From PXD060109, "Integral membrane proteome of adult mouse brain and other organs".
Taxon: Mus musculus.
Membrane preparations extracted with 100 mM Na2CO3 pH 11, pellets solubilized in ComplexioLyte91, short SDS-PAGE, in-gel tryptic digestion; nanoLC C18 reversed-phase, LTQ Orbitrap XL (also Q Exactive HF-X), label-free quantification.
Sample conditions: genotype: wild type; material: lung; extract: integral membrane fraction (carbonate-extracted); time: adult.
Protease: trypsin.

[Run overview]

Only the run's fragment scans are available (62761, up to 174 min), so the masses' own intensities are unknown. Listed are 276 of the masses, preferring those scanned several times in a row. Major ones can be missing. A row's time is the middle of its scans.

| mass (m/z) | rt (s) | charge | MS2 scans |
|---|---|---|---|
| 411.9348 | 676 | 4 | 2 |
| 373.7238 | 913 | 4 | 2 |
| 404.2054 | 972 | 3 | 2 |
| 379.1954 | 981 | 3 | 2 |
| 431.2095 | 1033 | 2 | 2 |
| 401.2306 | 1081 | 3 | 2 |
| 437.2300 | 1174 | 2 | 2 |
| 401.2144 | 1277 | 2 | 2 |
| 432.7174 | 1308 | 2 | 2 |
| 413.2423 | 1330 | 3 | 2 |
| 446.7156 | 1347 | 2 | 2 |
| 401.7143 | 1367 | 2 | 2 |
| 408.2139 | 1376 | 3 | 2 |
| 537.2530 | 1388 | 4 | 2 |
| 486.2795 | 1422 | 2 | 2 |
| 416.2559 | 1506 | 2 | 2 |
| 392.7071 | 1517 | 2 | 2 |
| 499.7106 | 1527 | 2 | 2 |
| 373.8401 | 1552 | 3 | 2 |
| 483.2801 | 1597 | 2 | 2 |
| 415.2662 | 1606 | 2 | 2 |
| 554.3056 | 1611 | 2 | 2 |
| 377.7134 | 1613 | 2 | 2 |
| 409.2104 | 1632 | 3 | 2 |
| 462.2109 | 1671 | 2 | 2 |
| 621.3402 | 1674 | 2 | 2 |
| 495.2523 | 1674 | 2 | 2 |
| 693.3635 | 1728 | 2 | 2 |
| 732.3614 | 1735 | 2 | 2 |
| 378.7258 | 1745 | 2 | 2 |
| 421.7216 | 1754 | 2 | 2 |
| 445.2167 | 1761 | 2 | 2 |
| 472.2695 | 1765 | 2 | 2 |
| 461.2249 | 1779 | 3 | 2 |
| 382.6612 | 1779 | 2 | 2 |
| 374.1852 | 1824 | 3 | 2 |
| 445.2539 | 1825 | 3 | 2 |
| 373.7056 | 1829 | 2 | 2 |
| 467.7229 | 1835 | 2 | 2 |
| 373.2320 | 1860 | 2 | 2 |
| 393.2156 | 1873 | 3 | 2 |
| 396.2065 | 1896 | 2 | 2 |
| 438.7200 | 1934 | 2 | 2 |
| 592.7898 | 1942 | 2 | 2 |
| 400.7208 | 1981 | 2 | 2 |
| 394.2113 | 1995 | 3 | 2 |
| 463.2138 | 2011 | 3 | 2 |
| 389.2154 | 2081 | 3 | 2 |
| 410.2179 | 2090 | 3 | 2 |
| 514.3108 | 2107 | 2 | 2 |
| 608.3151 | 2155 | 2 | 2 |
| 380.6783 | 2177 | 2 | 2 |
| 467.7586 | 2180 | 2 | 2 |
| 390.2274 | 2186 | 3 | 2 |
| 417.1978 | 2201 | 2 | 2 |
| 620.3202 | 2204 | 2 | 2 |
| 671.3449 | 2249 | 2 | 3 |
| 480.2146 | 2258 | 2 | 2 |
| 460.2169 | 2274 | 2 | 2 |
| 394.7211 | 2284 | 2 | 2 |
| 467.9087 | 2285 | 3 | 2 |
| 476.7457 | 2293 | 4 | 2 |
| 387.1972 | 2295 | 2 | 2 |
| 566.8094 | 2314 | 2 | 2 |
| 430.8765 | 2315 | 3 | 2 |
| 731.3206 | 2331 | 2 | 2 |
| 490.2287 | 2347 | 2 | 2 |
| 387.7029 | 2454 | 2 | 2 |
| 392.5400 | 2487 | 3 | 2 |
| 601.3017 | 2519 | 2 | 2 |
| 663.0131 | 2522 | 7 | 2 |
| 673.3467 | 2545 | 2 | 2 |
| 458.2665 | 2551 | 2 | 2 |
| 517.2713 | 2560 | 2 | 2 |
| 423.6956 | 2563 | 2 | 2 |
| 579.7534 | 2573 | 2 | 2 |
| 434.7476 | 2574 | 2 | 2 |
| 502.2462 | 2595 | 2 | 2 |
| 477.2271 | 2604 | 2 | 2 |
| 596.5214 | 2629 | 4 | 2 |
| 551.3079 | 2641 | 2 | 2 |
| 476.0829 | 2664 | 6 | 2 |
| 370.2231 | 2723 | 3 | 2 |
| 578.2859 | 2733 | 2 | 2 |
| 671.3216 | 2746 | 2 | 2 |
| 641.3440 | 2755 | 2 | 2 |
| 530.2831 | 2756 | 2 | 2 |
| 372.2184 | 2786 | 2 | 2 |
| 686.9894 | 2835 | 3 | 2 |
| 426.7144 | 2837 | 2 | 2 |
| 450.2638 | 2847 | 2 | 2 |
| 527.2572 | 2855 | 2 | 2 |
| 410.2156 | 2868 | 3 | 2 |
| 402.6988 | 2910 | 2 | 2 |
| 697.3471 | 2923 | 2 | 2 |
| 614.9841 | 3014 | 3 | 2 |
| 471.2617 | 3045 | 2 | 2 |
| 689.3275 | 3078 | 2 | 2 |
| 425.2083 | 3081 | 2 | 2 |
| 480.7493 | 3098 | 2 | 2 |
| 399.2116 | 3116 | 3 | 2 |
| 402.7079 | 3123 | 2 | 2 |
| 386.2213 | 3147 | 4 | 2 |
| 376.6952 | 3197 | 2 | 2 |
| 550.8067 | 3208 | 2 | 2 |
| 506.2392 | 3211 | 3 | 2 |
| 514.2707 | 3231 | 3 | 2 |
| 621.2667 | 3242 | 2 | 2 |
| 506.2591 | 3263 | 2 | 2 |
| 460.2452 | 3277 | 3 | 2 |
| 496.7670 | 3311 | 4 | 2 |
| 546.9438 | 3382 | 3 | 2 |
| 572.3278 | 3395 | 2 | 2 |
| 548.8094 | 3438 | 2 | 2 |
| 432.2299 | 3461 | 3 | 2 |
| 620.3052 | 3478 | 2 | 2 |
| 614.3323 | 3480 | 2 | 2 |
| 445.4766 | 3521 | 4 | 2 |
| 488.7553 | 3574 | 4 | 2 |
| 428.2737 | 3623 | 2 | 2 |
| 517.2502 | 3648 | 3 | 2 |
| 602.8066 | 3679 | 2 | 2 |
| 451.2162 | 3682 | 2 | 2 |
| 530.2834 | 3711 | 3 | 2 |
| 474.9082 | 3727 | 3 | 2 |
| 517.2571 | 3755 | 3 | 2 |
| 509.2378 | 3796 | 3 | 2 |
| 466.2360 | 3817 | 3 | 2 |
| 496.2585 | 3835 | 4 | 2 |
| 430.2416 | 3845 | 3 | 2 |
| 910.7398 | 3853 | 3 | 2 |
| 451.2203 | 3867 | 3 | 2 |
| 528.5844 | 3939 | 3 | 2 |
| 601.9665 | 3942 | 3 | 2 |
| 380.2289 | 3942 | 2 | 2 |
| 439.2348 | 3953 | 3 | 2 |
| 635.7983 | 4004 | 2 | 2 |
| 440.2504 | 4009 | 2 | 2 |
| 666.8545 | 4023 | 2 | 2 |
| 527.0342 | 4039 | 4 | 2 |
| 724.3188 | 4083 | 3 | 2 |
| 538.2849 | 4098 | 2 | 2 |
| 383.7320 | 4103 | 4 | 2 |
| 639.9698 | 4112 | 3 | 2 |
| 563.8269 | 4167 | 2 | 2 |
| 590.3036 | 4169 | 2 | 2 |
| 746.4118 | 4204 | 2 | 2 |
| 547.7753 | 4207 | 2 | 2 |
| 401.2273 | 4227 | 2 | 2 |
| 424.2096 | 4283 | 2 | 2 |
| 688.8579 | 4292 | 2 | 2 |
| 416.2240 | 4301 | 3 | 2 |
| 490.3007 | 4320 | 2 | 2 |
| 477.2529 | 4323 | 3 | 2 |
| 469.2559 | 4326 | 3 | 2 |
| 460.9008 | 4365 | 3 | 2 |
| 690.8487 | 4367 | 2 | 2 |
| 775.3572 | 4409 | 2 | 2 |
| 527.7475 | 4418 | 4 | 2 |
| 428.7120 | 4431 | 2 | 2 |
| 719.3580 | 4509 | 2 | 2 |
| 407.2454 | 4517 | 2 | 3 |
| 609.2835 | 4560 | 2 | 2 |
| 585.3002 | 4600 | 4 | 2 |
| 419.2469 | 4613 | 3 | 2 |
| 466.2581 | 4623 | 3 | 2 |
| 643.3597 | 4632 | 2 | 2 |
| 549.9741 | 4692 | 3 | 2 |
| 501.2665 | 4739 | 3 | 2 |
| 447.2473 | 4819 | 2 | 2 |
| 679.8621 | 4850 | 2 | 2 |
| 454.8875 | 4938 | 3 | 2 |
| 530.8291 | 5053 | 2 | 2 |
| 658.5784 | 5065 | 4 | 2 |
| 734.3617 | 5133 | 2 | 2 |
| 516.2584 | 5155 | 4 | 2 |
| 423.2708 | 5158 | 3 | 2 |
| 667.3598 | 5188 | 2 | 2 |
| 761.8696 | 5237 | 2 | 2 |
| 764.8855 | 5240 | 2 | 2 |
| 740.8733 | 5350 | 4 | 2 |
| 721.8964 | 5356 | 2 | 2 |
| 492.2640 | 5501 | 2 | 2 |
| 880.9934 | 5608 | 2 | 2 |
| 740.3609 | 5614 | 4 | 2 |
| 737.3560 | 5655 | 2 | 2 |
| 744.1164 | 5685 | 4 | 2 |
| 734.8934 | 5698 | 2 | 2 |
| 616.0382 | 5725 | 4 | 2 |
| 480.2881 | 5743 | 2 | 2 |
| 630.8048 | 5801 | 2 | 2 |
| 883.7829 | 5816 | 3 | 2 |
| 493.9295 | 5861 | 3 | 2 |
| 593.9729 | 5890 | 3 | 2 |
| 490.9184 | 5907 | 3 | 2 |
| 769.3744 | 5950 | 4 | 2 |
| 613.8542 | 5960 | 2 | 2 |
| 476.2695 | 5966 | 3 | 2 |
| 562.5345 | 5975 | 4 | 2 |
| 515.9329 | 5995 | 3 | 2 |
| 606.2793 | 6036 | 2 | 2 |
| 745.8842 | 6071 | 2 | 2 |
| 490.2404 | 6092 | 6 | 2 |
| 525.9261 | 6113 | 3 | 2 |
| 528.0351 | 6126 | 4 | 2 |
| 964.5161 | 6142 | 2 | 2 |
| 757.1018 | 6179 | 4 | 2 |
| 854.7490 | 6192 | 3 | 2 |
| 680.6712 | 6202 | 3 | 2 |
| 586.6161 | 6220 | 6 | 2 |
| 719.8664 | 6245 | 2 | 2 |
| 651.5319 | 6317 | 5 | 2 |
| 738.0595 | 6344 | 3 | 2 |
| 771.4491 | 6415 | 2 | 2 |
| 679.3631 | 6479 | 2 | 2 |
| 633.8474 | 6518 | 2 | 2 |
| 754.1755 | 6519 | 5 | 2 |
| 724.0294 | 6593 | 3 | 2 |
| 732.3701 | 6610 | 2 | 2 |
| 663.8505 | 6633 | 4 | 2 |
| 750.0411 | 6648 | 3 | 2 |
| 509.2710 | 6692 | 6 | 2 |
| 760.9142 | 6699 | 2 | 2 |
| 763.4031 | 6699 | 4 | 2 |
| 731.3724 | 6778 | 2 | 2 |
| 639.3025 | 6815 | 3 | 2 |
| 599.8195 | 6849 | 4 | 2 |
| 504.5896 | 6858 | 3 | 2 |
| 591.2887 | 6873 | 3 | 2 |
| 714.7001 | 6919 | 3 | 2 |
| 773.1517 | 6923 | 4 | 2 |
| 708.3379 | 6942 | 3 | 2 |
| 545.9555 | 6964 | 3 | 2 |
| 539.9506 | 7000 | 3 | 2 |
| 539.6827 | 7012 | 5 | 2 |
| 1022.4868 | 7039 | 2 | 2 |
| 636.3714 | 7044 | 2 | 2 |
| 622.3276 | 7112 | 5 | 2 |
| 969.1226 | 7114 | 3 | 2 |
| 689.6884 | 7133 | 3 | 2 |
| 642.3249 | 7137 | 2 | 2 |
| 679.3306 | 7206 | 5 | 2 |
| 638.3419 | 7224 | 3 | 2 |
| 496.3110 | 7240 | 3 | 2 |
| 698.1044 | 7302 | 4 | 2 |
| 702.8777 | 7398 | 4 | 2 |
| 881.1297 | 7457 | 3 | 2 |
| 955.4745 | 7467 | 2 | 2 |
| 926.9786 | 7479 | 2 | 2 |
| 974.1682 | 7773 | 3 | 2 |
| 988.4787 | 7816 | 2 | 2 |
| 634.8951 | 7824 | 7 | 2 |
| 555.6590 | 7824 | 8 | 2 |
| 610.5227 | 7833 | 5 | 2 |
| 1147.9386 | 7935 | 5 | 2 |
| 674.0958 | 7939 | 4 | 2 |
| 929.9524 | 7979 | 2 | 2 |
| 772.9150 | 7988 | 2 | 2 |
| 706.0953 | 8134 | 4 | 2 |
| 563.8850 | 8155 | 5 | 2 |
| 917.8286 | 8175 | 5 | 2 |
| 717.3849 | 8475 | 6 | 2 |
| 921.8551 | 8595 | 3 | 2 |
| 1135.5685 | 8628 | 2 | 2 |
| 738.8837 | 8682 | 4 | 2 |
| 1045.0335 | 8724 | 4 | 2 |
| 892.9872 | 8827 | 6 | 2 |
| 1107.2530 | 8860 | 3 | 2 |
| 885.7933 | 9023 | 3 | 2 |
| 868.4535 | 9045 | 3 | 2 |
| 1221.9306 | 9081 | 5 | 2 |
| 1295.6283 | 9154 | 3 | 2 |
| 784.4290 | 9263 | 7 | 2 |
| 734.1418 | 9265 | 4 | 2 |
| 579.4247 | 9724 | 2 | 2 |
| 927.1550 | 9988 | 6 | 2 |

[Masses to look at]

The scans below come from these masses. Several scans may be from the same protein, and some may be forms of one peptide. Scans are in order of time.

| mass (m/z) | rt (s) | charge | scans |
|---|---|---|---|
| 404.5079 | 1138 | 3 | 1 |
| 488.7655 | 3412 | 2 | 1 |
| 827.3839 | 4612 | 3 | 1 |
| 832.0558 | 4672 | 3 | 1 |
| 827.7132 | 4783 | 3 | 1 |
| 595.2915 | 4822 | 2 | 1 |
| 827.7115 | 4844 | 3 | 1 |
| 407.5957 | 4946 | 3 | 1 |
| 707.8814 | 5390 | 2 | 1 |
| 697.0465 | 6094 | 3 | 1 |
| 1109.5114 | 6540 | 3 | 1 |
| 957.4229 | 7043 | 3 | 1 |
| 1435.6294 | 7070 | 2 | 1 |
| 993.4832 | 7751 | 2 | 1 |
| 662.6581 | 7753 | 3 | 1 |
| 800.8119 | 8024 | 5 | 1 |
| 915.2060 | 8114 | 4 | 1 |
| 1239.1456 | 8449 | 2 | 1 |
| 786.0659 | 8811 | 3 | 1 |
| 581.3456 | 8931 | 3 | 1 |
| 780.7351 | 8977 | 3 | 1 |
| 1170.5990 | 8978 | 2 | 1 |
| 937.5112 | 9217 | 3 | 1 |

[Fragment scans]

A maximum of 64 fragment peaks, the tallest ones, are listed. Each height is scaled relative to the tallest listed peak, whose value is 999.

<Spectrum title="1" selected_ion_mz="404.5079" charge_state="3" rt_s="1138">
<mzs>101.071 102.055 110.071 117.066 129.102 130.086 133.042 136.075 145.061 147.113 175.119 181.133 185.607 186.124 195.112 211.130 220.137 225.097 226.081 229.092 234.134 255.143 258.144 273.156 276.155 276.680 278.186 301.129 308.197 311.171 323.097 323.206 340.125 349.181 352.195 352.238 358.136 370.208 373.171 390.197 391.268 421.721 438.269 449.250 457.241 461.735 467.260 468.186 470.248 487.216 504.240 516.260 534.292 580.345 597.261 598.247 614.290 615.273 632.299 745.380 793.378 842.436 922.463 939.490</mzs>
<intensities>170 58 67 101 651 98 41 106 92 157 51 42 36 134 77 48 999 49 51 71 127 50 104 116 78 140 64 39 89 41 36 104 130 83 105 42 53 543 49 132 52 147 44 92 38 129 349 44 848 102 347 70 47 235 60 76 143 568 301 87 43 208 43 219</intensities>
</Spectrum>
Fragment ions: 175.119 y1; 349.181 y3; 468.186 y8^2; 110.071 H immonium; 133.042 C(cam) immonium; 136.075 Y immonium
First choice: LYHSDSC[+57.0215]SSR
P(correct): 0.90
Protein: Transmembrane protease serine 2 (Tmprss2, Q9JIQ8)
Apparently also in the isolation window: SGKPPLQNNEK (3+, m/z 404.55): 145.061 b2; 147.113 y1; 273.156 b3; 276.155 y2; 370.208 b4; 390.197 y3; 467.260 b5; 504.240 y4; 580.345 b6; 632.299 y5; 745.380 y6; 842.436 y7; 939.490 y8

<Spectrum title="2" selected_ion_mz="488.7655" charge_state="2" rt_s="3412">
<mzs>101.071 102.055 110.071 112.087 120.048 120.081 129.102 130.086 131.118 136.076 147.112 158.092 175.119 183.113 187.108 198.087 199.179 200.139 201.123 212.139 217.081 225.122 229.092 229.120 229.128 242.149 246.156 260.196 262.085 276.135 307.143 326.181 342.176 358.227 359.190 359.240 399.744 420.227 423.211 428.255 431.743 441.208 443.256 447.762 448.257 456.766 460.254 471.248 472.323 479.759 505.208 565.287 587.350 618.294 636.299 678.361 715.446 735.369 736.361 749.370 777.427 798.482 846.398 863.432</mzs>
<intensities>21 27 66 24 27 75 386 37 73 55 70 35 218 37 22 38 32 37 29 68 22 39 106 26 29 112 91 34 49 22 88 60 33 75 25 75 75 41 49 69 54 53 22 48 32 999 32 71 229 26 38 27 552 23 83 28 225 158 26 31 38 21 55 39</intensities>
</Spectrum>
Fragment ions: none
First choice: unknown

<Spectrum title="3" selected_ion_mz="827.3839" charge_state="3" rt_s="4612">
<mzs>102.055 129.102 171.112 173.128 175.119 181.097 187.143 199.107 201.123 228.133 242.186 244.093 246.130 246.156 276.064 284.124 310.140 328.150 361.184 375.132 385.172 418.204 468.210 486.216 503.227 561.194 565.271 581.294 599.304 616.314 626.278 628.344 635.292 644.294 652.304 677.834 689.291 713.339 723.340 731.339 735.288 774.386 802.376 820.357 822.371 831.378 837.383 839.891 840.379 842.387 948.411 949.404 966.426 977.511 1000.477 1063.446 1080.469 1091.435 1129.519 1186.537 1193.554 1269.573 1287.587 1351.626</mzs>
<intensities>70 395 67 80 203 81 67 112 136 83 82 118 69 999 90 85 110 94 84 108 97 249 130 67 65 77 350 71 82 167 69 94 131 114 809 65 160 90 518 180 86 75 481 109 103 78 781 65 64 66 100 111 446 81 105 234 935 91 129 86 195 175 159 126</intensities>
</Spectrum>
Fragment ions: 175.119 y1; 246.156 y2; 361.184 y3; 181.097 y3^2; 418.204 y4; 565.271 y5; 652.304 y6; 723.340 y7; 837.383 y8; 966.426 y9; 1080.469 y10; 1193.554 y11; 1351.626 y13; 839.891 y16^2; 242.186 b2; 616.314 b5; 731.339 b6; 802.376 b7; 1000.477 b9; 1129.519 b10; 1186.537 b11; 1287.587 b12; 644.294 b12^2; 820.357 y8-NH3; 948.411 y9-H2O; 949.404 y9-NH3; 1063.446 y10-NH3; 831.378 y16-NH3^2; 1269.573 b12-H2O; 635.292 b12-H2O^2; 774.386 a7; 171.112 internal PT-CO; 199.107 internal PT; 228.133 internal LN; 244.093 internal NE; 276.064 internal DC[+57.0215]; 284.124 internal DAP; 310.140 internal PTE-H2O; 328.150 internal PTE; 375.132 internal DC[+57.0215]V; 385.172 internal DAPT; 486.216 internal PTEGT; 503.227 internal KDC[+57.0215]V; 599.304 internal PTEGTL; 102.055 E immonium
First choice: IKDC[+57.0215]VDAPTEGTLNENASFGDAR
P(correct): 0.99
Protein: Large neutral amino acids transporter small subunit 3 (Slc43a1, Q8BSM7)

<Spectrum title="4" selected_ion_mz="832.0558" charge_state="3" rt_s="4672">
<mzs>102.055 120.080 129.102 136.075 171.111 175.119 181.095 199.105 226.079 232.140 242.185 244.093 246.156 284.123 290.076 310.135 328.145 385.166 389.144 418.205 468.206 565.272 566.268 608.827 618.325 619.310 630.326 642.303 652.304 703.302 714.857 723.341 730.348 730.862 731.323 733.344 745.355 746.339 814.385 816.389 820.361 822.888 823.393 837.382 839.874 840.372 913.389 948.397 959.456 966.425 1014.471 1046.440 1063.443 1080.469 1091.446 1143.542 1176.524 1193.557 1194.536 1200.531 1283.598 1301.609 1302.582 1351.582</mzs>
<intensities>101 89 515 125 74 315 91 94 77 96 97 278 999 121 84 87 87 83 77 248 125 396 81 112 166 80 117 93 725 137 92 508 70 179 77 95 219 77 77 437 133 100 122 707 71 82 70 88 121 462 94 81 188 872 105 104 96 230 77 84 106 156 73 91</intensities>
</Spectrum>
Relative to scan 3, the neutral mass is about 14.02 Da heavier. Shared peaks include that scan's y4, y5, y6, y7, y8, y9, y10 and y11. Shifted by that mass: that scan's b5 to 630.326, b6 to 745.355, b7 to 816.389, b10 to 1143.542, b12 to 1301.609.
Fragment ions: 175.119 y1; 246.156 y2; 181.095 y3^2; 418.205 y4; 565.272 y5; 652.304 y6; 723.341 y7; 837.382 y8; 966.425 y9; 1080.469 y10; 1193.557 y11; 242.185 b2; 630.326 b5; 745.355 b6; 816.389 b7; 1143.542 b10; 1301.609 b12; 820.361 y8-NH3; 1063.443 y10-NH3; 1176.524 y11-NH3; 1283.598 b12-H2O; 642.303 b12-H2O^2; 171.111 internal PT-CO; 199.105 internal PT; 226.079 internal NE-H2O; 244.093 internal NE; 284.123 internal DAP; 102.055 E immonium; 120.080 F immonium
First choice: IKDC[+71.0371]VDAPTEGTLNENASFGDAR
P(correct): 0.70
Alternative assignments: anything else (prob. 0.30)
Protein: Large neutral amino acids transporter small subunit 3 (Slc43a1, Q8BSM7), if the peptide is right

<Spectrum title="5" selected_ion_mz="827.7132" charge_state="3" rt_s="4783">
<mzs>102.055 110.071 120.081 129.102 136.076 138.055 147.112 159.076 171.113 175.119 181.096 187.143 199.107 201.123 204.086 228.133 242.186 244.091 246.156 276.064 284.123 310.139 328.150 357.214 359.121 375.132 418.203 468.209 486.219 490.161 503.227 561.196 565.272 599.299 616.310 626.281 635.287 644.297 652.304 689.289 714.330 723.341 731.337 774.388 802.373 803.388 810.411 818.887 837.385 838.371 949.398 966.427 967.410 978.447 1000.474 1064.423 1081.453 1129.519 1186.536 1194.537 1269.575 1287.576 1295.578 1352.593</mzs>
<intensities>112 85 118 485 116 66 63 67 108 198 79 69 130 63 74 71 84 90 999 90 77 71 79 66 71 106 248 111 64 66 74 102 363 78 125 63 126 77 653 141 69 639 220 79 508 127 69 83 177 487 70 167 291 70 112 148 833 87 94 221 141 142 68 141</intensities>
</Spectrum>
Relative to scan 3, the neutral mass is about 0.99 Da heavier. Shared peaks include scan 3's b12^2, y1, y2, y3^2, y4, y5, y6 and y7. Shifted by that mass: scan 3's y8 to 838.371, y9 to 967.410, y10 to 1081.453, y11 to 1194.537.
Fragment ions: 175.119 y1; 246.156 y2; 181.096 y3^2; 418.203 y4; 565.272 y5; 652.304 y6; 723.341 y7; 838.371 y8; 967.410 y9; 1081.453 y10; 1194.537 y11; 1295.578 y12; 242.186 b2; 357.214 b3; 616.310 b5; 731.337 b6; 802.373 b7; 1000.474 b9; 1129.519 b10; 1186.536 b11; 1287.576 b12; 644.297 b12^2; 949.398 y9-H2O; 1064.423 y10-NH3; 1269.575 b12-H2O; 159.076 internal GT; 171.113 internal PT-CO; 199.107 internal PT; 228.133 internal LN; 244.091 internal NE; 276.064 internal DC[+57.0215]; 284.123 internal DAP; 310.139 internal PTE-H2O; 328.150 internal PTE; 359.121 internal NEN[+0.9840]; 375.132 internal DC[+57.0215]V; 486.219 internal PTEGT; 490.161 internal DC[+57.0215]VD; 503.227 internal KDC[+57.0215]V; 599.299 internal PTEGTL; 102.055 E immonium; 120.081 F immonium
First choice: IKDC[+57.0215]VDAPTEGTLNEN[+0.9840]ASFGDAR
P(correct): 0.80
Alternative assignments: IKDC[+57.0215]VDAPTEGTLN[+0.9840]ENASFGDAR (prob. 0.20)
Too few site-determining ions to place the modification firmly.
Protein: Large neutral amino acids transporter small subunit 3 (Slc43a1, Q8BSM7)

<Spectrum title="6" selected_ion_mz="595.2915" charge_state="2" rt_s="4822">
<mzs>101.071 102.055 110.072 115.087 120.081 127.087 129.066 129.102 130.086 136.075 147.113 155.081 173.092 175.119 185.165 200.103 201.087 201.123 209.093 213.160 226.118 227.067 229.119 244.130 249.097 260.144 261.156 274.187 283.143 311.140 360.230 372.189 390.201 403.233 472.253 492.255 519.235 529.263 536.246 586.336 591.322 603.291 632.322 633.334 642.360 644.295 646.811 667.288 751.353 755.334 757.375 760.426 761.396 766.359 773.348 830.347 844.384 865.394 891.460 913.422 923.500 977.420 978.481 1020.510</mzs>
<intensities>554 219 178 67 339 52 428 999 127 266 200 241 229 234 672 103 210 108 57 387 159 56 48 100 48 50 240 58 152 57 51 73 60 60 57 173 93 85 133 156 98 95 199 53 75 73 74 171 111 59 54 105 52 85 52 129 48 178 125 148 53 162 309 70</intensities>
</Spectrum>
Fragment ions: 147.113 y1; 261.156 y2; 536.246 y5; 667.288 y6; 830.347 y7; 977.420 y8; 213.160 b2; 360.230 b3; 129.102 y1-H2O; 130.086 y1-NH3; 244.130 y2-NH3; 472.253 y5-CH4SO; 603.291 y6-CH4SO; 913.422 y8-CH4SO; 185.165 a2; 120.081 F immonium; 136.075 Y immonium
First choice: VIFYMGAM[+15.9949]NK
P(correct): 0.95
Protein: Large neutral amino acids transporter small subunit 3 (Slc43a1, Q8BSM7)
Apparently also in the isolation window: LVLNC[+57.0215]VGPYR (2+, m/z 595.82): 175.119 y1; 492.255 y4; 591.322 y5; 751.353 y6; 865.394 y7; 978.481 y8

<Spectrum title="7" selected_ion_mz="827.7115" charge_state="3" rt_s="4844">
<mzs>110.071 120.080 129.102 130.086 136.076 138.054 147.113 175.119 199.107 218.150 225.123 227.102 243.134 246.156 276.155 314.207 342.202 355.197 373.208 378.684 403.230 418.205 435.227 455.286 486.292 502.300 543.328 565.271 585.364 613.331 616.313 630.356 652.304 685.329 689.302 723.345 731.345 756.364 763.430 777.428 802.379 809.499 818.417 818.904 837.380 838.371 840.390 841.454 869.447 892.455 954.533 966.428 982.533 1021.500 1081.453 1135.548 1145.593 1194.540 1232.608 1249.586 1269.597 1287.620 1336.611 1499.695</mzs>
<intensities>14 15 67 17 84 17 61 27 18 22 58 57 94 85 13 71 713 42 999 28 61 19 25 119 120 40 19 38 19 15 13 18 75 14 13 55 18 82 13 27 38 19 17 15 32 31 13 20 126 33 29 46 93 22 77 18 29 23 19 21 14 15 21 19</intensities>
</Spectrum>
Compared with scan 3, this peptide measures about 0.98 Da heavier. Shared peaks include scan 3's y1, y2, y4, y5, y6, y7, y8 and y9. Shifted by that mass, divided by the ion's charge: that scan's y10 to 1081.453, y11 to 1194.540, y16^2 to 840.390.
Fragment ions: 175.119 y1; 246.156 y2; 418.205 y4; 565.271 y5; 652.304 y6; 723.345 y7; 837.380 y8; 966.428 y9; 1081.453 y10; 1194.540 y11; 840.390 y16^2; 616.313 b5; 731.345 b6; 802.379 b7; 120.080 F immonium
First choice: IKDC[+57.0215]VDAPTEGTLN[+0.9840]ENASFGDAR
P(correct): 0.85
Alternative assignments: anything else (prob. 0.15)
Protein: Large neutral amino acids transporter small subunit 3 (Slc43a1, Q8BSM7)

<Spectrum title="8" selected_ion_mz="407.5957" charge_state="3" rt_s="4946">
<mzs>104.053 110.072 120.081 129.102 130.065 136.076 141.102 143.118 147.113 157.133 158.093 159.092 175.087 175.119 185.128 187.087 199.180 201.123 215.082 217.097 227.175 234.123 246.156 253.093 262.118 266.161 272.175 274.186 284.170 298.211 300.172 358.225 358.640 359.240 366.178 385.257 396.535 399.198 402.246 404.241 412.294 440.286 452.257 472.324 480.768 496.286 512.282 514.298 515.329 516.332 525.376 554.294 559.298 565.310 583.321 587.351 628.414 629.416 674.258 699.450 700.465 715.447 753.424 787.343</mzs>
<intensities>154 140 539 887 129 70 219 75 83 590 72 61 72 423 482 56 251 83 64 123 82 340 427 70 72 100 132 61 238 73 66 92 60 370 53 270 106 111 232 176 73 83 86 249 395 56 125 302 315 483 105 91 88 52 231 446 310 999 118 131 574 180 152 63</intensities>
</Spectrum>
Fragment ions: 147.113 y1; 284.170 y2; 399.198 y3; 512.282 y4; 583.321 y5; 753.424 y7; 525.376 b5; 129.102 y1-H2O; 266.161 y2-H2O; 565.310 y5-H2O; 110.072 H immonium
First choice: IKLIGLALDHK
P(correct): 0.90
Protein: Large neutral amino acids transporter small subunit 3 (Slc43a1, Q8BSM7)
Apparently also in the isolation window: LALLQVR (2+, m/z 406.77): 175.119 y1; 185.128 b2; 274.186 y2; 298.211 b3; 402.246 y3; 515.329 y4; 628.414 y5; 699.450 y6

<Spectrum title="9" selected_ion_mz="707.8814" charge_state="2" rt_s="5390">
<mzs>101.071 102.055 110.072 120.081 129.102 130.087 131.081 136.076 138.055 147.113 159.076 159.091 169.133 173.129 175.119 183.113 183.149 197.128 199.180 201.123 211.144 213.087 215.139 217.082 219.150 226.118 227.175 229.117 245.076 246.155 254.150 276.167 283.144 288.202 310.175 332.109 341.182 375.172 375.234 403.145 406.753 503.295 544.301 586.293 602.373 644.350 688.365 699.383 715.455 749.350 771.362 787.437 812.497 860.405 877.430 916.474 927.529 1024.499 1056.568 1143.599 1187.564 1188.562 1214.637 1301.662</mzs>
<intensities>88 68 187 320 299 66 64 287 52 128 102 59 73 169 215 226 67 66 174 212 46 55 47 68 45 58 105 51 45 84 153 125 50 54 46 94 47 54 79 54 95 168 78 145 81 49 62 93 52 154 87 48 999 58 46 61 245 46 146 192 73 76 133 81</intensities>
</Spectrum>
Fragment ions: 175.119 y1; 288.202 y2; 375.234 y3; 503.295 y4; 715.455 y6; 812.497 y7; 406.753 y7^2; 927.529 y8; 1056.568 y9; 1143.599 y10; 1214.637 y11; 1301.662 y12; 201.123 b2; 183.113 b2-H2O; 254.150 b3-H2O; 341.182 b4-H2O; 173.129 a2; 131.081 internal SA-CO; 159.076 internal SA; 183.149 internal PL-CO; 211.144 internal PL; 213.087 internal DP; 217.082 internal SE; 245.076 internal ED; 332.109 internal SED; 403.145 internal ASED; 101.071 Q immonium; 102.055 E immonium
First choice: LSASEDPLVQSLR
P(correct): 0.99
Protein: Lanosterol synthase (Lss, Q8BLN5)

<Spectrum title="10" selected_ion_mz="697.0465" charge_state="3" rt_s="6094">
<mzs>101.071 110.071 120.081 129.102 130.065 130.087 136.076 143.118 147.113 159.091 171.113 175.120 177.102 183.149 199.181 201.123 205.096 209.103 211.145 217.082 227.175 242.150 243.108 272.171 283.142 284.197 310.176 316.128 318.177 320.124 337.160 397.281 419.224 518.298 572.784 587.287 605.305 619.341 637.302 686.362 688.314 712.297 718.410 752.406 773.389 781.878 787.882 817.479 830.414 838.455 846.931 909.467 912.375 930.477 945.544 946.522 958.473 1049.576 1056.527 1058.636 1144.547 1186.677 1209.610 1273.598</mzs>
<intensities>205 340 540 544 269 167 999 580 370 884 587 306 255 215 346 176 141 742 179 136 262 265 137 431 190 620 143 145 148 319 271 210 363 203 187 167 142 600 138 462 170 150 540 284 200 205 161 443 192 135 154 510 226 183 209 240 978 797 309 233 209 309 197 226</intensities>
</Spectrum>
Fragment ions: 175.120 y1; 272.171 y2; 752.406 y6; 1049.576 y9; 1209.610 y10; 605.305 y10^2; 846.931 y14^2; 171.113 b2; 284.197 b3; 397.281 b4; 781.878 y13-NH3^2; 143.118 a2; 101.071 Q immonium; 110.071 H immonium
First choice: AVLLLQNQC[+57.0215]PSITEHIPR
P(correct): 0.90
Protein: Lanosterol synthase (Lss, Q8BLN5)

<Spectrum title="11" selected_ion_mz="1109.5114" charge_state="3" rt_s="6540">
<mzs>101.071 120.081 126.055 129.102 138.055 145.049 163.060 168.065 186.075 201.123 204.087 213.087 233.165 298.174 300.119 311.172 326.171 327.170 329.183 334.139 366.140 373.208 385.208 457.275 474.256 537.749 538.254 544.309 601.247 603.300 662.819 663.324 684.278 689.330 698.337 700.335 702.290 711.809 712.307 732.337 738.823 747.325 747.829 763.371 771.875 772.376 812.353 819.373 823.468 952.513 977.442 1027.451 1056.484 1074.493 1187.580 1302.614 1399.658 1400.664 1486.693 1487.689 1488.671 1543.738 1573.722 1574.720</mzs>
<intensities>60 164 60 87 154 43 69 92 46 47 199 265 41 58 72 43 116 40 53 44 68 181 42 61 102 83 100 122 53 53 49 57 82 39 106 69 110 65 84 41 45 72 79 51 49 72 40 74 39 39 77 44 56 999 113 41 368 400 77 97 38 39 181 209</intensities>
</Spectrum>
Fragment ions: 373.208 y3; 474.256 y4; 603.300 y5; 732.337 y6; 819.373 y7; 977.442 y9; 1074.493 y10; 537.749 y10^2; 1187.580 y11; 1302.614 y12; 1399.658 y13; 700.335 y13^2; 1486.693 y14; 1573.722 y15; 201.123 b2; 329.183 b3; 457.275 b4; 544.309 b5; 711.809 b13^2; 747.325 b14^2; 129.102 y1-H2O; 1056.484 y10-H2O; 311.172 b3-H2O; 823.468 b8-H3PO4; 952.513 b9-H3PO4; 662.819 b13-H3PO4^2; 698.337 b14-H3PO4^2; 738.823 b14-NH3^2; 771.875 b15-H3PO4^2; 812.353 b15-NH3^2; 213.087 internal PD; 300.119 internal SPD; 326.171 internal PDI; 334.139 internal DAF; 385.208 internal ISSP; 601.247 internal PGTSEE; 101.071 Q immonium; 120.081 F immonium; 538.254 y10^2 13C; 663.324 b13-H3PO4^2 13C; 712.307 b13^2 13C; 747.829 b14^2 13C; 772.376 b15-H3PO4^2 13C; 1400.664 y13 13C; 1487.689 y14 13C; 1574.720 y15 13C
First choice: LSQKSPS[+79.9663]LEEGADAFISSPDIPGTSEETPEK
P(correct): 0.75
Alternative assignments: anything else (prob. 0.25)
Protein: Large neutral amino acids transporter small subunit 3 (Slc43a1, Q8BSM7), if the peptide is right

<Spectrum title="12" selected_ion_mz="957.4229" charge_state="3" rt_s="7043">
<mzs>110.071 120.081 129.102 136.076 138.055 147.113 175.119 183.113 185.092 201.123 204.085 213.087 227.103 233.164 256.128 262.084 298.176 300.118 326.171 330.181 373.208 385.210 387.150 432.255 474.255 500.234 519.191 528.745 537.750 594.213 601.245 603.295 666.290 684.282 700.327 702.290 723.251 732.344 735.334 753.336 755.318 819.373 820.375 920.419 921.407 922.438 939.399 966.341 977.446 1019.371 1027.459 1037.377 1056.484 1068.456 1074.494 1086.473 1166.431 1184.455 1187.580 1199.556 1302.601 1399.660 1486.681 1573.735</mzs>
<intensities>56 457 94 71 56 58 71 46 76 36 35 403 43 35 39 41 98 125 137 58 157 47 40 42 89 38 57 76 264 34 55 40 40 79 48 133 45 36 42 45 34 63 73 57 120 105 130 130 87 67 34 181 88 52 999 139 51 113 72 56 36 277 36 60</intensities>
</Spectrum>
Fragment ions: 147.113 y1; 373.208 y3; 474.255 y4; 603.295 y5; 732.344 y6; 819.373 y7; 920.419 y8; 977.446 y9; 1074.494 y10; 537.750 y10^2; 1187.580 y11; 1302.601 y12; 1399.660 y13; 700.327 y13^2; 1486.681 y14; 1573.735 y15; 185.092 b2; 594.213 b5; 723.251 b6; 966.341 b9; 1037.377 b10; 1184.455 b11; 129.102 y1-H2O; 1056.484 y10-H2O; 528.745 y10-H2O^2; 735.334 y14-NH3^2; 753.336 b8-H3PO4; 939.399 b10-H3PO4; 1019.371 b10-H2O; 1086.473 b11-H3PO4; 1166.431 b11-H2O; 1199.556 b12-H3PO4; 183.113 internal IS-H2O; 201.123 internal IS; 213.087 internal PD; 227.103 internal PE; 256.128 internal PGT; 300.118 internal SPD; 326.171 internal PDI; 385.210 internal ISSP; 387.150 internal EEGA; 601.245 internal PGTSEE; 120.081 F immonium
First choice: SPS[+79.9663]LEEGADAFISSPDIPGTSEETPEK
P(correct): 0.65
Alternative assignments: S[+79.9663]PSLEEGADAFISSPDIPGTSEETPEK (prob. 0.25)
Too few site-determining ions to place the modification firmly.
Protein: Large neutral amino acids transporter small subunit 3 (Slc43a1, Q8BSM7)

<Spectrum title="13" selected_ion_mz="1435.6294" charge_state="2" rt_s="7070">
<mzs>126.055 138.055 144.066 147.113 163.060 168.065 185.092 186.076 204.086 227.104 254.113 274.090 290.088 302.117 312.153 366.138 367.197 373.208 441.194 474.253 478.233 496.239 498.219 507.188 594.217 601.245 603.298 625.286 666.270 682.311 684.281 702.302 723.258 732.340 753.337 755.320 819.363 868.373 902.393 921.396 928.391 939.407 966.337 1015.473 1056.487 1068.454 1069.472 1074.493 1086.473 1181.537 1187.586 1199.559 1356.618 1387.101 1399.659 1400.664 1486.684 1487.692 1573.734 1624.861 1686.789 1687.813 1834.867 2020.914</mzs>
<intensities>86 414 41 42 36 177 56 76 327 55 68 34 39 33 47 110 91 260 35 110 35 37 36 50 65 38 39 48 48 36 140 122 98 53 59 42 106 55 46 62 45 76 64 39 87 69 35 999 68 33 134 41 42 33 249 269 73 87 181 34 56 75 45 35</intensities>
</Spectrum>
Fragment ions: 147.113 y1; 373.208 y3; 474.253 y4; 603.298 y5; 732.340 y6; 819.363 y7; 1074.493 y10; 1187.586 y11; 1399.659 y13; 1486.684 y14; 1573.734 y15; 1686.789 y16; 185.092 b2; 594.217 b5; 723.258 b6; 966.337 b9; 1056.487 y10-H2O; 254.113 b3-H3PO4; 367.197 b4-H3PO4; 496.239 b5-H3PO4; 625.286 b6-H3PO4; 682.311 b7-H3PO4; 753.337 b8-H3PO4; 868.373 b9-H3PO4; 939.407 b10-H3PO4; 1086.473 b11-H3PO4; 1199.559 b12-H3PO4; 227.104 internal PE; 507.188 internal PS[+79.9663]LE; 601.245 internal PGTSEE; 1400.664 y13 13C; 1487.692 y14 13C
First choice: SPS[+79.9663]LEEGADAFISSPDIPGTSEETPEK
P(correct): 0.60
Alternative assignments: S[+79.9663]PSLEEGADAFISSPDIPGTSEETPEK (prob. 0.40)
Too few site-determining ions to place the modification firmly.
Protein: Large neutral amino acids transporter small subunit 3 (Slc43a1, Q8BSM7)

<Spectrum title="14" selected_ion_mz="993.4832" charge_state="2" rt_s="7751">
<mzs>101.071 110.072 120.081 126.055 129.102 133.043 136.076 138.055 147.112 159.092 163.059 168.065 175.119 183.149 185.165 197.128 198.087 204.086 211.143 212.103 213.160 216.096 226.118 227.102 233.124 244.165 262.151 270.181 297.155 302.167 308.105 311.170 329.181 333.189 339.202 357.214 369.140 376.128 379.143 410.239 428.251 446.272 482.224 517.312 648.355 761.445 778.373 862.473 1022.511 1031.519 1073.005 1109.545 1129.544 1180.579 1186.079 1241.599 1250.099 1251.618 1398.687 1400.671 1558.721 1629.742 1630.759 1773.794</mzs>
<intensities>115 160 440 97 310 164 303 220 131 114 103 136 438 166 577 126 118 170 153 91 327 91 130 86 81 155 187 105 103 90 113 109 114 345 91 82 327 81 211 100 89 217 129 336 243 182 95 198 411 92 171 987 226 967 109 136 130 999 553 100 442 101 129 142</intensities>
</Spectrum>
Fragment ions: 175.119 y1; 262.151 y2; 333.189 y3; 446.272 y4; 517.312 y5; 648.355 y6; 862.473 y8; 1022.511 y9; 1109.545 y10; 1180.579 y11; 1251.618 y12; 1398.687 y13; 1558.721 y14; 1629.742 y15; 1773.794 y17; 213.160 b2; 270.181 b3; 357.214 b4; 428.251 b5; 339.202 b4-H2O; 410.239 b5-H2O; 185.165 a2; 198.087 internal GSA-H2O; 216.096 internal GSA; 308.105 internal C[+57.0215]F; 376.128 internal GSAC[+57.0215]; 379.143 internal AC[+57.0215]F; 120.081 F immonium; 133.043 C(cam) immonium; 1630.759 y15 13C
First choice: LVGSAC[+57.0215]FAASC[+57.0215]TLMALASR
P(correct): 0.99
Protein: Large neutral amino acids transporter small subunit 3 (Slc43a1, Q8BSM7)

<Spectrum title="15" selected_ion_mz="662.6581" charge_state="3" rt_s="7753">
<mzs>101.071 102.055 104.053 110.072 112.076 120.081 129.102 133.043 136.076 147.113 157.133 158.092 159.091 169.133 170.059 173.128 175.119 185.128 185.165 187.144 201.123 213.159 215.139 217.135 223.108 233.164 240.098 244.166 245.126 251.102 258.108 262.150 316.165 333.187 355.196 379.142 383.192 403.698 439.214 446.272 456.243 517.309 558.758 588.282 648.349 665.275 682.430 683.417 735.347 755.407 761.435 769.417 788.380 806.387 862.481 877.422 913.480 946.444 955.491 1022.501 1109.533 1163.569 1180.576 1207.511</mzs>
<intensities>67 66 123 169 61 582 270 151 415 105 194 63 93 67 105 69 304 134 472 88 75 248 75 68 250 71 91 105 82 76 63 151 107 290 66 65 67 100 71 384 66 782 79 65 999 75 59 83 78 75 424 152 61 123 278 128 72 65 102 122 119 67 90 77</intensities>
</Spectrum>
The same neutral mass as scan 14, in a different charge state and at about the same time. The peaks in common include that scan's y3, y4, y5, y6, y8, y9, y10 and y11.
Fragment ions: 175.119 y1; 262.150 y2; 333.187 y3; 446.272 y4; 517.309 y5; 648.349 y6; 761.435 y7; 862.481 y8; 1022.501 y9; 1109.533 y10; 1180.576 y11; 213.159 b2; 588.282 b6; 735.347 b7; 806.387 b8; 877.422 b9; 158.092 y1-NH3; 245.126 y2-NH3; 316.165 y3-NH3; 788.380 b8-H2O; 946.444 b10-H2O; 1207.511 b12-H2O; 185.165 a2; 157.133 internal AL-CO; 185.128 internal AL; 187.144 internal TL-CO; 215.139 internal TL; 379.142 internal AC[+57.0215]F; 104.053 M immonium; 120.081 F immonium; 133.043 C(cam) immonium
First choice: LVGSAC[+57.0215]FAASC[+57.0215]TLMALASR
P(correct): 0.99
Protein: Large neutral amino acids transporter small subunit 3 (Slc43a1, Q8BSM7)

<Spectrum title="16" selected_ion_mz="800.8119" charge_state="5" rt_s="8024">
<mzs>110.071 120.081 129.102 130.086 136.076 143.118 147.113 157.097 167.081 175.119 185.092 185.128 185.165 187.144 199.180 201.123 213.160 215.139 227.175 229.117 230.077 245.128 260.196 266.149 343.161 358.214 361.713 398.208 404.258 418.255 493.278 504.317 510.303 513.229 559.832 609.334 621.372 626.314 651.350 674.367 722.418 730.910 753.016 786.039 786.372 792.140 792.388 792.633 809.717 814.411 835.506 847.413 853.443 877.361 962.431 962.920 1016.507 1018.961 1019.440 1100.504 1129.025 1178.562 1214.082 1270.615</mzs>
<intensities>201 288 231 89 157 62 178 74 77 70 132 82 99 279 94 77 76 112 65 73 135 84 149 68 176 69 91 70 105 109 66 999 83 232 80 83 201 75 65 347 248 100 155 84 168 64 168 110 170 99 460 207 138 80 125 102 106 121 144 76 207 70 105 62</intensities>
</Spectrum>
Fragment ions: 147.113 y1; 260.196 y2; 504.317 y4; 853.443 y7; 1016.507 y8; 1100.504 y18^2; 1129.025 y19^2; 753.016 y19^3; 1178.562 y20^2; 786.039 y20^3; 1214.082 y21^2; 809.717 y21^3; 1270.615 y22^2; 847.413 y22^3; 215.139 b2; 609.334 b5; 722.418 b6; 361.713 b6^2; 835.506 b7; 418.255 b7^2; 510.303 b9^2; 559.832 b10^2; 674.367 b12^2; 730.910 b13^2; 129.102 y1-H2O; 130.086 y1-NH3; 187.144 a2; 157.097 internal VG; 167.081 internal PS-H2O; 185.092 internal PS; 185.128 internal IA; 199.180 internal LL-CO; 201.123 internal DI-CO; 227.175 internal LL; 229.117 internal DI; 230.077 internal ND; 245.128 internal PF; 343.161 internal NDI; 358.214 internal PFL; 493.278 internal HELL; 513.229 internal PSVND; 626.314 internal PSVNDI; 110.071 H immonium; 120.081 F immonium; 136.076 Y immonium; 786.372 y20^3 13C
First choice: TIKHELLPSVNDIIAVGPTHFYATNDHYFSDPFLK
P(correct): 0.99
Protein: Serum paraoxonase/arylesterase 2 (Pon2, Q62086)

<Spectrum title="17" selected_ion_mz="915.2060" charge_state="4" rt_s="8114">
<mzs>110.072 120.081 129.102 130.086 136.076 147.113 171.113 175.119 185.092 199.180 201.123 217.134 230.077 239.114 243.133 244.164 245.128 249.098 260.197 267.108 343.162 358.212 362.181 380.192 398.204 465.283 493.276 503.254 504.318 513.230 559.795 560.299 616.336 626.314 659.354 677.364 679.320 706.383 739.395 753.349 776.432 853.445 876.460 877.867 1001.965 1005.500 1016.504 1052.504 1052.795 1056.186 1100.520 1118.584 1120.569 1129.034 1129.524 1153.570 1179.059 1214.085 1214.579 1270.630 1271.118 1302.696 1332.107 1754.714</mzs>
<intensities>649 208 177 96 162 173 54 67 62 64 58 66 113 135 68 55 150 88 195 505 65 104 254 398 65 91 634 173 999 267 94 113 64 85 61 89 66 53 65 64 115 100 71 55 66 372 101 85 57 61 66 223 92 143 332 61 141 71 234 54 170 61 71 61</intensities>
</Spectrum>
Relative to scan 16, the neutral mass is about 342.23 Da lighter. The peaks in common include scan 16's y2, y4, y7, y8, y18^2, y19^2, y21^2 and y22^2. Shifted by that mass, divided by the ion's charge: scan 16's b5 to 267.108 (b2 here), b6 to 380.192 (b3 here), b7 to 493.276 (b4 here), b12^2 to 503.254 (b9^2 here), b13^2 to 559.795 (b10^2 here).
Fragment ions: 147.113 y1; 260.197 y2; 504.318 y4; 706.383 y6; 853.445 y7; 1016.504 y8; 1153.570 y9; 1100.520 y18^2; 1129.034 y19^2; 1214.085 y21^2; 1270.630 y22^2; 267.108 b2; 380.192 b3; 493.276 b4; 677.364 b6; 776.432 b7; 1005.500 b9; 503.254 b9^2; 1118.584 b10; 559.795 b10^2; 616.336 b11^2; 1302.696 b12; 129.102 y1-H2O; 130.086 y1-NH3; 249.098 b2-H2O; 362.181 b3-H2O; 659.354 b6-H2O; 239.114 a2; 465.283 a4; 171.113 internal AV; 185.092 internal PS; 217.134 internal PF-CO; 230.077 internal ND; 243.133 internal EL; 245.128 internal PF; 343.162 internal NDI; 358.212 internal PFL; 398.204 internal PSVN; 513.230 internal PSVND; 626.314 internal PSVNDI; 110.072 H immonium; 120.081 F immonium; 136.076 Y immonium; 560.299 b10^2 13C
First choice: HELLPSVNDIIAVGPTHFYATNDHYFSDPFLK
P(correct): 0.99
Protein: Serum paraoxonase/arylesterase 2 (Pon2, Q62086)

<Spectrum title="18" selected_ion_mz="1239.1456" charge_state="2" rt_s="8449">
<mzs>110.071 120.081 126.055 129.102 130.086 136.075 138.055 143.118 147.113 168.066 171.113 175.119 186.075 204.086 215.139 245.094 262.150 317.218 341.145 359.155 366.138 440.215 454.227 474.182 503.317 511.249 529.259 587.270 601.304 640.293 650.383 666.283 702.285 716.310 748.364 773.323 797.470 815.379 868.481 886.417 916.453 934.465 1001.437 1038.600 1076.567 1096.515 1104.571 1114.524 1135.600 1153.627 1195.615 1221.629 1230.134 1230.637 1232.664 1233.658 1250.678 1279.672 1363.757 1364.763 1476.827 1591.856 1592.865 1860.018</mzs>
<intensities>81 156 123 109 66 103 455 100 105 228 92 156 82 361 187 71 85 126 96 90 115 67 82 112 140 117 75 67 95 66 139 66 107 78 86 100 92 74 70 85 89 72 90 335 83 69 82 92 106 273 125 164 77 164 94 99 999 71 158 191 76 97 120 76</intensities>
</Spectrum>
Fragment ions: 147.113 y1; 317.218 y3; 503.317 y5; 650.383 y6; 868.481 y8; 1038.600 y10; 1153.627 y11; 1250.678 y12; 1363.757 y13; 1476.827 y14; 1591.856 y15; 171.113 b2; 529.259 b6; 773.323 b8; 886.417 b9; 1001.437 b10; 1114.524 b11; 129.102 y1-H2O; 130.086 y1-NH3; 1135.600 y11-H2O; 1232.664 y12-H2O; 1233.658 y12-NH3; 440.215 b5-H2O; 511.249 b6-H2O; 640.293 b7-H2O; 1096.515 b11-H2O; 143.118 a2; 1230.134 p-H2O^2; 1230.637 p-NH3^2; 359.155 internal ETGA; 454.227 internal PN[+0.9840]GLA; 120.081 F immonium; 1364.763 y13 13C; 1592.865 y15 13C
First choice: GIETGAEDIDILPN[+0.9840]GLAFFSVGLK
P(correct): 0.98
Protein: Serum paraoxonase/arylesterase 2 (Pon2, Q62086)

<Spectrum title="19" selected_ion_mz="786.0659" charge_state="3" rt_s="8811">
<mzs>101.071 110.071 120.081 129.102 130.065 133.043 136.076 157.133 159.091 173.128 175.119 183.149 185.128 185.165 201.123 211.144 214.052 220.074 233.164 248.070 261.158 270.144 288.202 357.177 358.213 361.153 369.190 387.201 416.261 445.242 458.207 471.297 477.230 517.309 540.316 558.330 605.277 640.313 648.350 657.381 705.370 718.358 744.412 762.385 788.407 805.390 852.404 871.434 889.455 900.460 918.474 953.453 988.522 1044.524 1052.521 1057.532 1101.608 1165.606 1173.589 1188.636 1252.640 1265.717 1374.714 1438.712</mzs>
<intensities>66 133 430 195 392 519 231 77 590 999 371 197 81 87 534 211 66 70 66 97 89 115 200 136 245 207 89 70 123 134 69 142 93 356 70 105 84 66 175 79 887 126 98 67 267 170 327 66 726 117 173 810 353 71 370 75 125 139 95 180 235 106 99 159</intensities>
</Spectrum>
Fragment ions: 175.119 y1; 288.202 y2; 416.261 y3; 517.309 y4; 648.350 y5; 705.370 y6; 852.404 y7; 953.453 y8; 477.230 y8^2; 1052.521 y9; 1165.606 y10; 1252.640 y11; 1438.712 y12; 201.123 b2; 361.153 b3; 805.390 b7; 918.474 b8; 788.407 y7-CH4SO; 889.455 y8-CH4SO; 988.522 y9-CH4SO; 1101.608 y10-CH4SO; 1188.636 y11-CH4SO; 1374.714 y12-CH4SO; 640.313 b6-H2O; 900.460 b8-H2O; 173.128 a2; 183.149 internal PI-CO; 211.144 internal PI; 220.074 internal C[+57.0215]S-CO; 233.164 internal IF-CO; 248.070 internal C[+57.0215]S; 261.158 internal IF; 358.213 internal PIF; 369.190 internal LWS-H2O; 387.201 internal LWS; 445.242 internal SPIF; 458.207 internal LC[+57.0215]SP; 471.297 internal PIFL; 744.412 internal PIFLWS; 101.071 Q immonium; 120.081 F immonium; 133.043 C(cam) immonium; 159.091 W immonium
First choice: SLC[+57.0215]SPIFLWSLVTM[+15.9949]GMTQLR
P(correct): 0.99
Protein: Large neutral amino acids transporter small subunit 3 (Slc43a1, Q8BSM7)

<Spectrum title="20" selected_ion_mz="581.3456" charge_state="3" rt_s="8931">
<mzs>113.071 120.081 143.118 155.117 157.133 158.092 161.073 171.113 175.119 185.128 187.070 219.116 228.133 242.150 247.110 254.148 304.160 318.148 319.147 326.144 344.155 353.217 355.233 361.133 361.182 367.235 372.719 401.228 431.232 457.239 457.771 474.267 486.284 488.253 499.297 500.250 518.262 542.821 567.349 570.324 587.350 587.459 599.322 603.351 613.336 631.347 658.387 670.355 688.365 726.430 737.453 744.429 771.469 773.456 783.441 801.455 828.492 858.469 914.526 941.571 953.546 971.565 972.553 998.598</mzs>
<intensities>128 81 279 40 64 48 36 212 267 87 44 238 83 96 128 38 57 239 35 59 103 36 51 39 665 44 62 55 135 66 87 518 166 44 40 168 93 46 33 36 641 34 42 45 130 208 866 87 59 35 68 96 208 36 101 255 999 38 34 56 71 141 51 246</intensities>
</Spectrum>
Fragment ions: 175.119 y1; 304.160 y2; 361.182 y3; 474.267 y4; 587.350 y5; 658.387 y6; 771.469 y7; 828.492 y8; 941.571 y9; 998.598 y10; 247.110 b2; 318.148 b3; 431.232 b4; 518.262 b5; 631.347 b6; 744.429 b7; 801.455 b8; 971.565 b10; 158.092 y1-NH3; 344.155 y3-NH3; 457.239 y4-NH3; 570.324 y5-NH3; 254.148 b3-CH4SO; 367.235 b4-CH4SO; 500.250 b5-H2O; 567.349 b6-CH4SO; 613.336 b6-H2O; 737.453 b8-CH4SO; 783.441 b8-H2O; 953.546 b10-H2O; 219.116 a2; 603.351 a6; 773.456 a8; 143.118 internal VA-CO; 157.133 internal AL-CO; 171.113 internal VA; 185.128 internal AL; 187.070 internal GE; 228.133 internal GIG; 242.150 internal GLA; 355.233 internal IGLA
First choice: M[+15.9949]VALSLLGIGLALLGER
P(correct): 0.99
Protein: Serum paraoxonase/arylesterase 2 (Pon2, Q62086)

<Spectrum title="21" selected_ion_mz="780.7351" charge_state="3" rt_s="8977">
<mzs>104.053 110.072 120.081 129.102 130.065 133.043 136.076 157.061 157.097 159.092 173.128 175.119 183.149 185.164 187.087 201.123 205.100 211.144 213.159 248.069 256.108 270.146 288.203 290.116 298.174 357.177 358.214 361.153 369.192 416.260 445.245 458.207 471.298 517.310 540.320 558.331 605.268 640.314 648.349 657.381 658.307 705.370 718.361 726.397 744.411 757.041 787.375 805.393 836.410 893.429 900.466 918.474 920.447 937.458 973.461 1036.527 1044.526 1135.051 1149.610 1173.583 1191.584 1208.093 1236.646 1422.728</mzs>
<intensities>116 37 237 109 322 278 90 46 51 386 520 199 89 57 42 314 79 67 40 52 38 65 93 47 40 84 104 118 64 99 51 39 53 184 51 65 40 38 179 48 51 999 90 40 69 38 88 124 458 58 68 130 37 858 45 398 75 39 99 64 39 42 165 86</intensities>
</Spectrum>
Against scan 19, the neutral mass is about 15.99 Da lighter. Recurring here: scan 19's b7, b8, y1, y2, y3, y4, y5 and y6. Shifted by that mass: scan 19's y7 to 836.410, y8 to 937.458, y9 to 1036.527, y10 to 1149.610, y11 to 1236.646.
Fragment ions: 175.119 y1; 288.203 y2; 416.260 y3; 517.310 y4; 648.349 y5; 705.370 y6; 836.410 y7; 937.458 y8; 1036.527 y9; 1149.610 y10; 1236.646 y11; 1422.728 y12; 201.123 b2; 361.153 b3; 805.393 b7; 918.474 b8; 1191.584 b10; 640.314 b6-H2O; 787.375 b7-H2O; 900.466 b8-H2O; 1173.583 b10-H2O; 173.128 a2; 183.149 internal PI-CO; 185.164 internal LV-CO; 211.144 internal PI; 213.159 internal LV; 248.069 internal C[+57.0215]S; 290.116 internal TMG; 298.174 internal SPI; 358.214 internal PIF; 445.245 internal SPIF; 458.207 internal LC[+57.0215]SP; 471.298 internal PIFL; 744.411 internal PIFLWS; 104.053 M immonium; 120.081 F immonium; 133.043 C(cam) immonium; 159.092 W immonium
First choice: SLC[+57.0215]SPIFLWSLVTMGMTQLR
P(correct): 0.99
Protein: Large neutral amino acids transporter small subunit 3 (Slc43a1, Q8BSM7)

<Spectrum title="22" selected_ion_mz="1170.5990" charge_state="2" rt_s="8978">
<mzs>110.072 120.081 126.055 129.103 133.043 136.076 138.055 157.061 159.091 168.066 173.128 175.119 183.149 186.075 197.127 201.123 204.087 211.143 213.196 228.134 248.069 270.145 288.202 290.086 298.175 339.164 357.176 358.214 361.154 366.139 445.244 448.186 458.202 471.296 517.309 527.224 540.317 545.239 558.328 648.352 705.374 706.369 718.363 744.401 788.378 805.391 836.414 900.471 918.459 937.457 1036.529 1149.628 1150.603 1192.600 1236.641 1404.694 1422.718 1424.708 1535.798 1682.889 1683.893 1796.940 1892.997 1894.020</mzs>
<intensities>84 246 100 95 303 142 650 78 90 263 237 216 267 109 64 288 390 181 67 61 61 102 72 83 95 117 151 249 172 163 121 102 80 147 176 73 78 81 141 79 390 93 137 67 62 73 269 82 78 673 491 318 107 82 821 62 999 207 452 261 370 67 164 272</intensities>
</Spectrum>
Same neutral mass as scan 21, at another charge and at about the same time. Recurring here: that scan's y4, y5, y6, y7, y8, y9, y11 and y12.
Fragment ions: 175.119 y1; 288.202 y2; 517.309 y4; 648.352 y5; 705.374 y6; 836.414 y7; 937.457 y8; 1036.529 y9; 1236.641 y11; 1422.718 y12; 1535.798 y13; 1682.889 y14; 1892.997 y16; 201.123 b2; 361.154 b3; 448.186 b4; 545.239 b5; 805.391 b7; 1404.694 y12-H2O; 527.224 b5-H2O; 900.471 b8-H2O; 173.128 a2; 183.149 internal PI-CO; 211.143 internal PI; 248.069 internal C[+57.0215]S; 298.175 internal SPI; 358.214 internal PIF; 445.244 internal SPIF; 471.296 internal PIFL; 120.081 F immonium; 133.043 C(cam) immonium; 159.091 W immonium; 1683.893 y14 13C
First choice: SLC[+57.0215]SPIFLWSLVTMGMTQLR
P(correct): 0.99
Protein: Large neutral amino acids transporter small subunit 3 (Slc43a1, Q8BSM7)

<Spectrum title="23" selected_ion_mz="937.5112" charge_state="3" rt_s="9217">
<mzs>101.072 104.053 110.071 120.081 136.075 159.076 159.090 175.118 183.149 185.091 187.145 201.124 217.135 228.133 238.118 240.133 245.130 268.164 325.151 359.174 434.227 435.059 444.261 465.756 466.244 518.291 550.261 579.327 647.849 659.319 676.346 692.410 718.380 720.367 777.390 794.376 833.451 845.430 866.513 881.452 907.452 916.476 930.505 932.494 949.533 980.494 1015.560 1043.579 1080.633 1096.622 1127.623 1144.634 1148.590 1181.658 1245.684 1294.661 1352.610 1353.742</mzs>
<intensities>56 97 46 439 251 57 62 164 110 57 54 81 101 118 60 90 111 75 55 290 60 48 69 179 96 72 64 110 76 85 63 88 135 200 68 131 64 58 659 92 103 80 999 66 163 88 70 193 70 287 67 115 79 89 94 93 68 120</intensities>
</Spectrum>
Fragment ions: 175.118 y1; 550.261 y4; 720.367 y6; 833.451 y7; 930.505 y8; 465.756 y8^2; 1043.579 y9; 1144.634 y10; 1245.684 y11; 245.130 b2; 359.174 b3; 676.346 b6; 777.390 b7; 1080.633 y10-CH4SO; 659.319 b6-NH3; 217.135 a2; 159.076 internal SA; 201.124 internal LS; 228.133 internal LN; 268.164 internal PLG; 104.053 M immonium; 120.081 F immonium
First choice: MLNLGFTIGSFLLSATTLPLGILM[+15.9949]DR
P(correct): 0.99
Protein: Large neutral amino acids transporter small subunit 3 (Slc43a1, Q8BSM7)

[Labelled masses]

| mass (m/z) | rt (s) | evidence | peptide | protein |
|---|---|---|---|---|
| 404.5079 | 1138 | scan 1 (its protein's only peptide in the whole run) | LYHSDSC[+57.0215]SSR | Tmprss2 (rests on one peptide) |
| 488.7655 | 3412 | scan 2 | unknown | - |
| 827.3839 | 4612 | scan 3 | IKDC[+57.0215]VDAPTEGTLNENASFGDAR | Slc43a1 |
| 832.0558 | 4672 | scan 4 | IKDC[+71.0371]VDAPTEGTLNENASFGDAR (uncertain) | Slc43a1, if the peptide is right |
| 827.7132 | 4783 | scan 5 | IKDC[+57.0215]VDAPTEGTLNEN[+0.9840]ASFGDAR (site uncertain) | Slc43a1 |
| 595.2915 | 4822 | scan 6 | VIFYMGAM[+15.9949]NK | Slc43a1 |
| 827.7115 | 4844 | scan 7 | IKDC[+57.0215]VDAPTEGTLN[+0.9840]ENASFGDAR | Slc43a1 |
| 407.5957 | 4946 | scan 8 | IKLIGLALDHK | Slc43a1 |
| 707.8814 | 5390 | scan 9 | LSASEDPLVQSLR | Lss |
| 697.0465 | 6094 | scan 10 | AVLLLQNQC[+57.0215]PSITEHIPR | Lss |
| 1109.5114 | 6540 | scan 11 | LSQKSPS[+79.9663]LEEGADAFISSPDIPGTSEETPEK (uncertain) | Slc43a1, if the peptide is right |
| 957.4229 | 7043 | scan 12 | SPS[+79.9663]LEEGADAFISSPDIPGTSEETPEK (site uncertain) | Slc43a1 |
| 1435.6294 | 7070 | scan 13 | SPS[+79.9663]LEEGADAFISSPDIPGTSEETPEK (site uncertain) | Slc43a1 |
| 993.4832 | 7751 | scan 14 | LVGSAC[+57.0215]FAASC[+57.0215]TLMALASR | Slc43a1 |
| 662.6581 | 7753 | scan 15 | LVGSAC[+57.0215]FAASC[+57.0215]TLMALASR | Slc43a1 |
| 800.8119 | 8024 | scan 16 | TIKHELLPSVNDIIAVGPTHFYATNDHYFSDPFLK | Pon2 |
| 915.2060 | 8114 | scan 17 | HELLPSVNDIIAVGPTHFYATNDHYFSDPFLK | Pon2 |
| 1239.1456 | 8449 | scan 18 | GIETGAEDIDILPN[+0.9840]GLAFFSVGLK | Pon2 |
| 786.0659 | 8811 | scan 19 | SLC[+57.0215]SPIFLWSLVTM[+15.9949]GMTQLR | Slc43a1 |
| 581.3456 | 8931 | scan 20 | M[+15.9949]VALSLLGIGLALLGER | Pon2 |
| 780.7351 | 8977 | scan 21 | SLC[+57.0215]SPIFLWSLVTMGMTQLR | Slc43a1 |
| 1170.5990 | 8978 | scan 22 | SLC[+57.0215]SPIFLWSLVTMGMTQLR | Slc43a1 |
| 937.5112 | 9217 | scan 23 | MLNLGFTIGSFLLSATTLPLGILM[+15.9949]DR | Slc43a1 |

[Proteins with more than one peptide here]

- Scans 3, 5, 6, 7, 8, 12, 13, 14, 15, 19, 21, 22 and 23: 7 peptides of Large neutral amino acids transporter small subunit 3 (Slc43a1, Q8BSM7). These scans cover residues 75-100, 108-126, 234-244, 265-291, 298-327 and 381-403 of its 564 residues. Scans 4 and 11 may belong here too.
- Scans 9 and 10: 2 peptides of Lanosterol synthase (Lss, Q8BLN5). These scans cover residues 249-261 and 464-481 of its 733 residues.
- Scans 16, 17, 18 and 20: 4 peptides of Serum paraoxonase/arylesterase 2 (Pon2, Q62086). These scans cover residues 4-20, 47-70 and 157-191 of its 354 residues.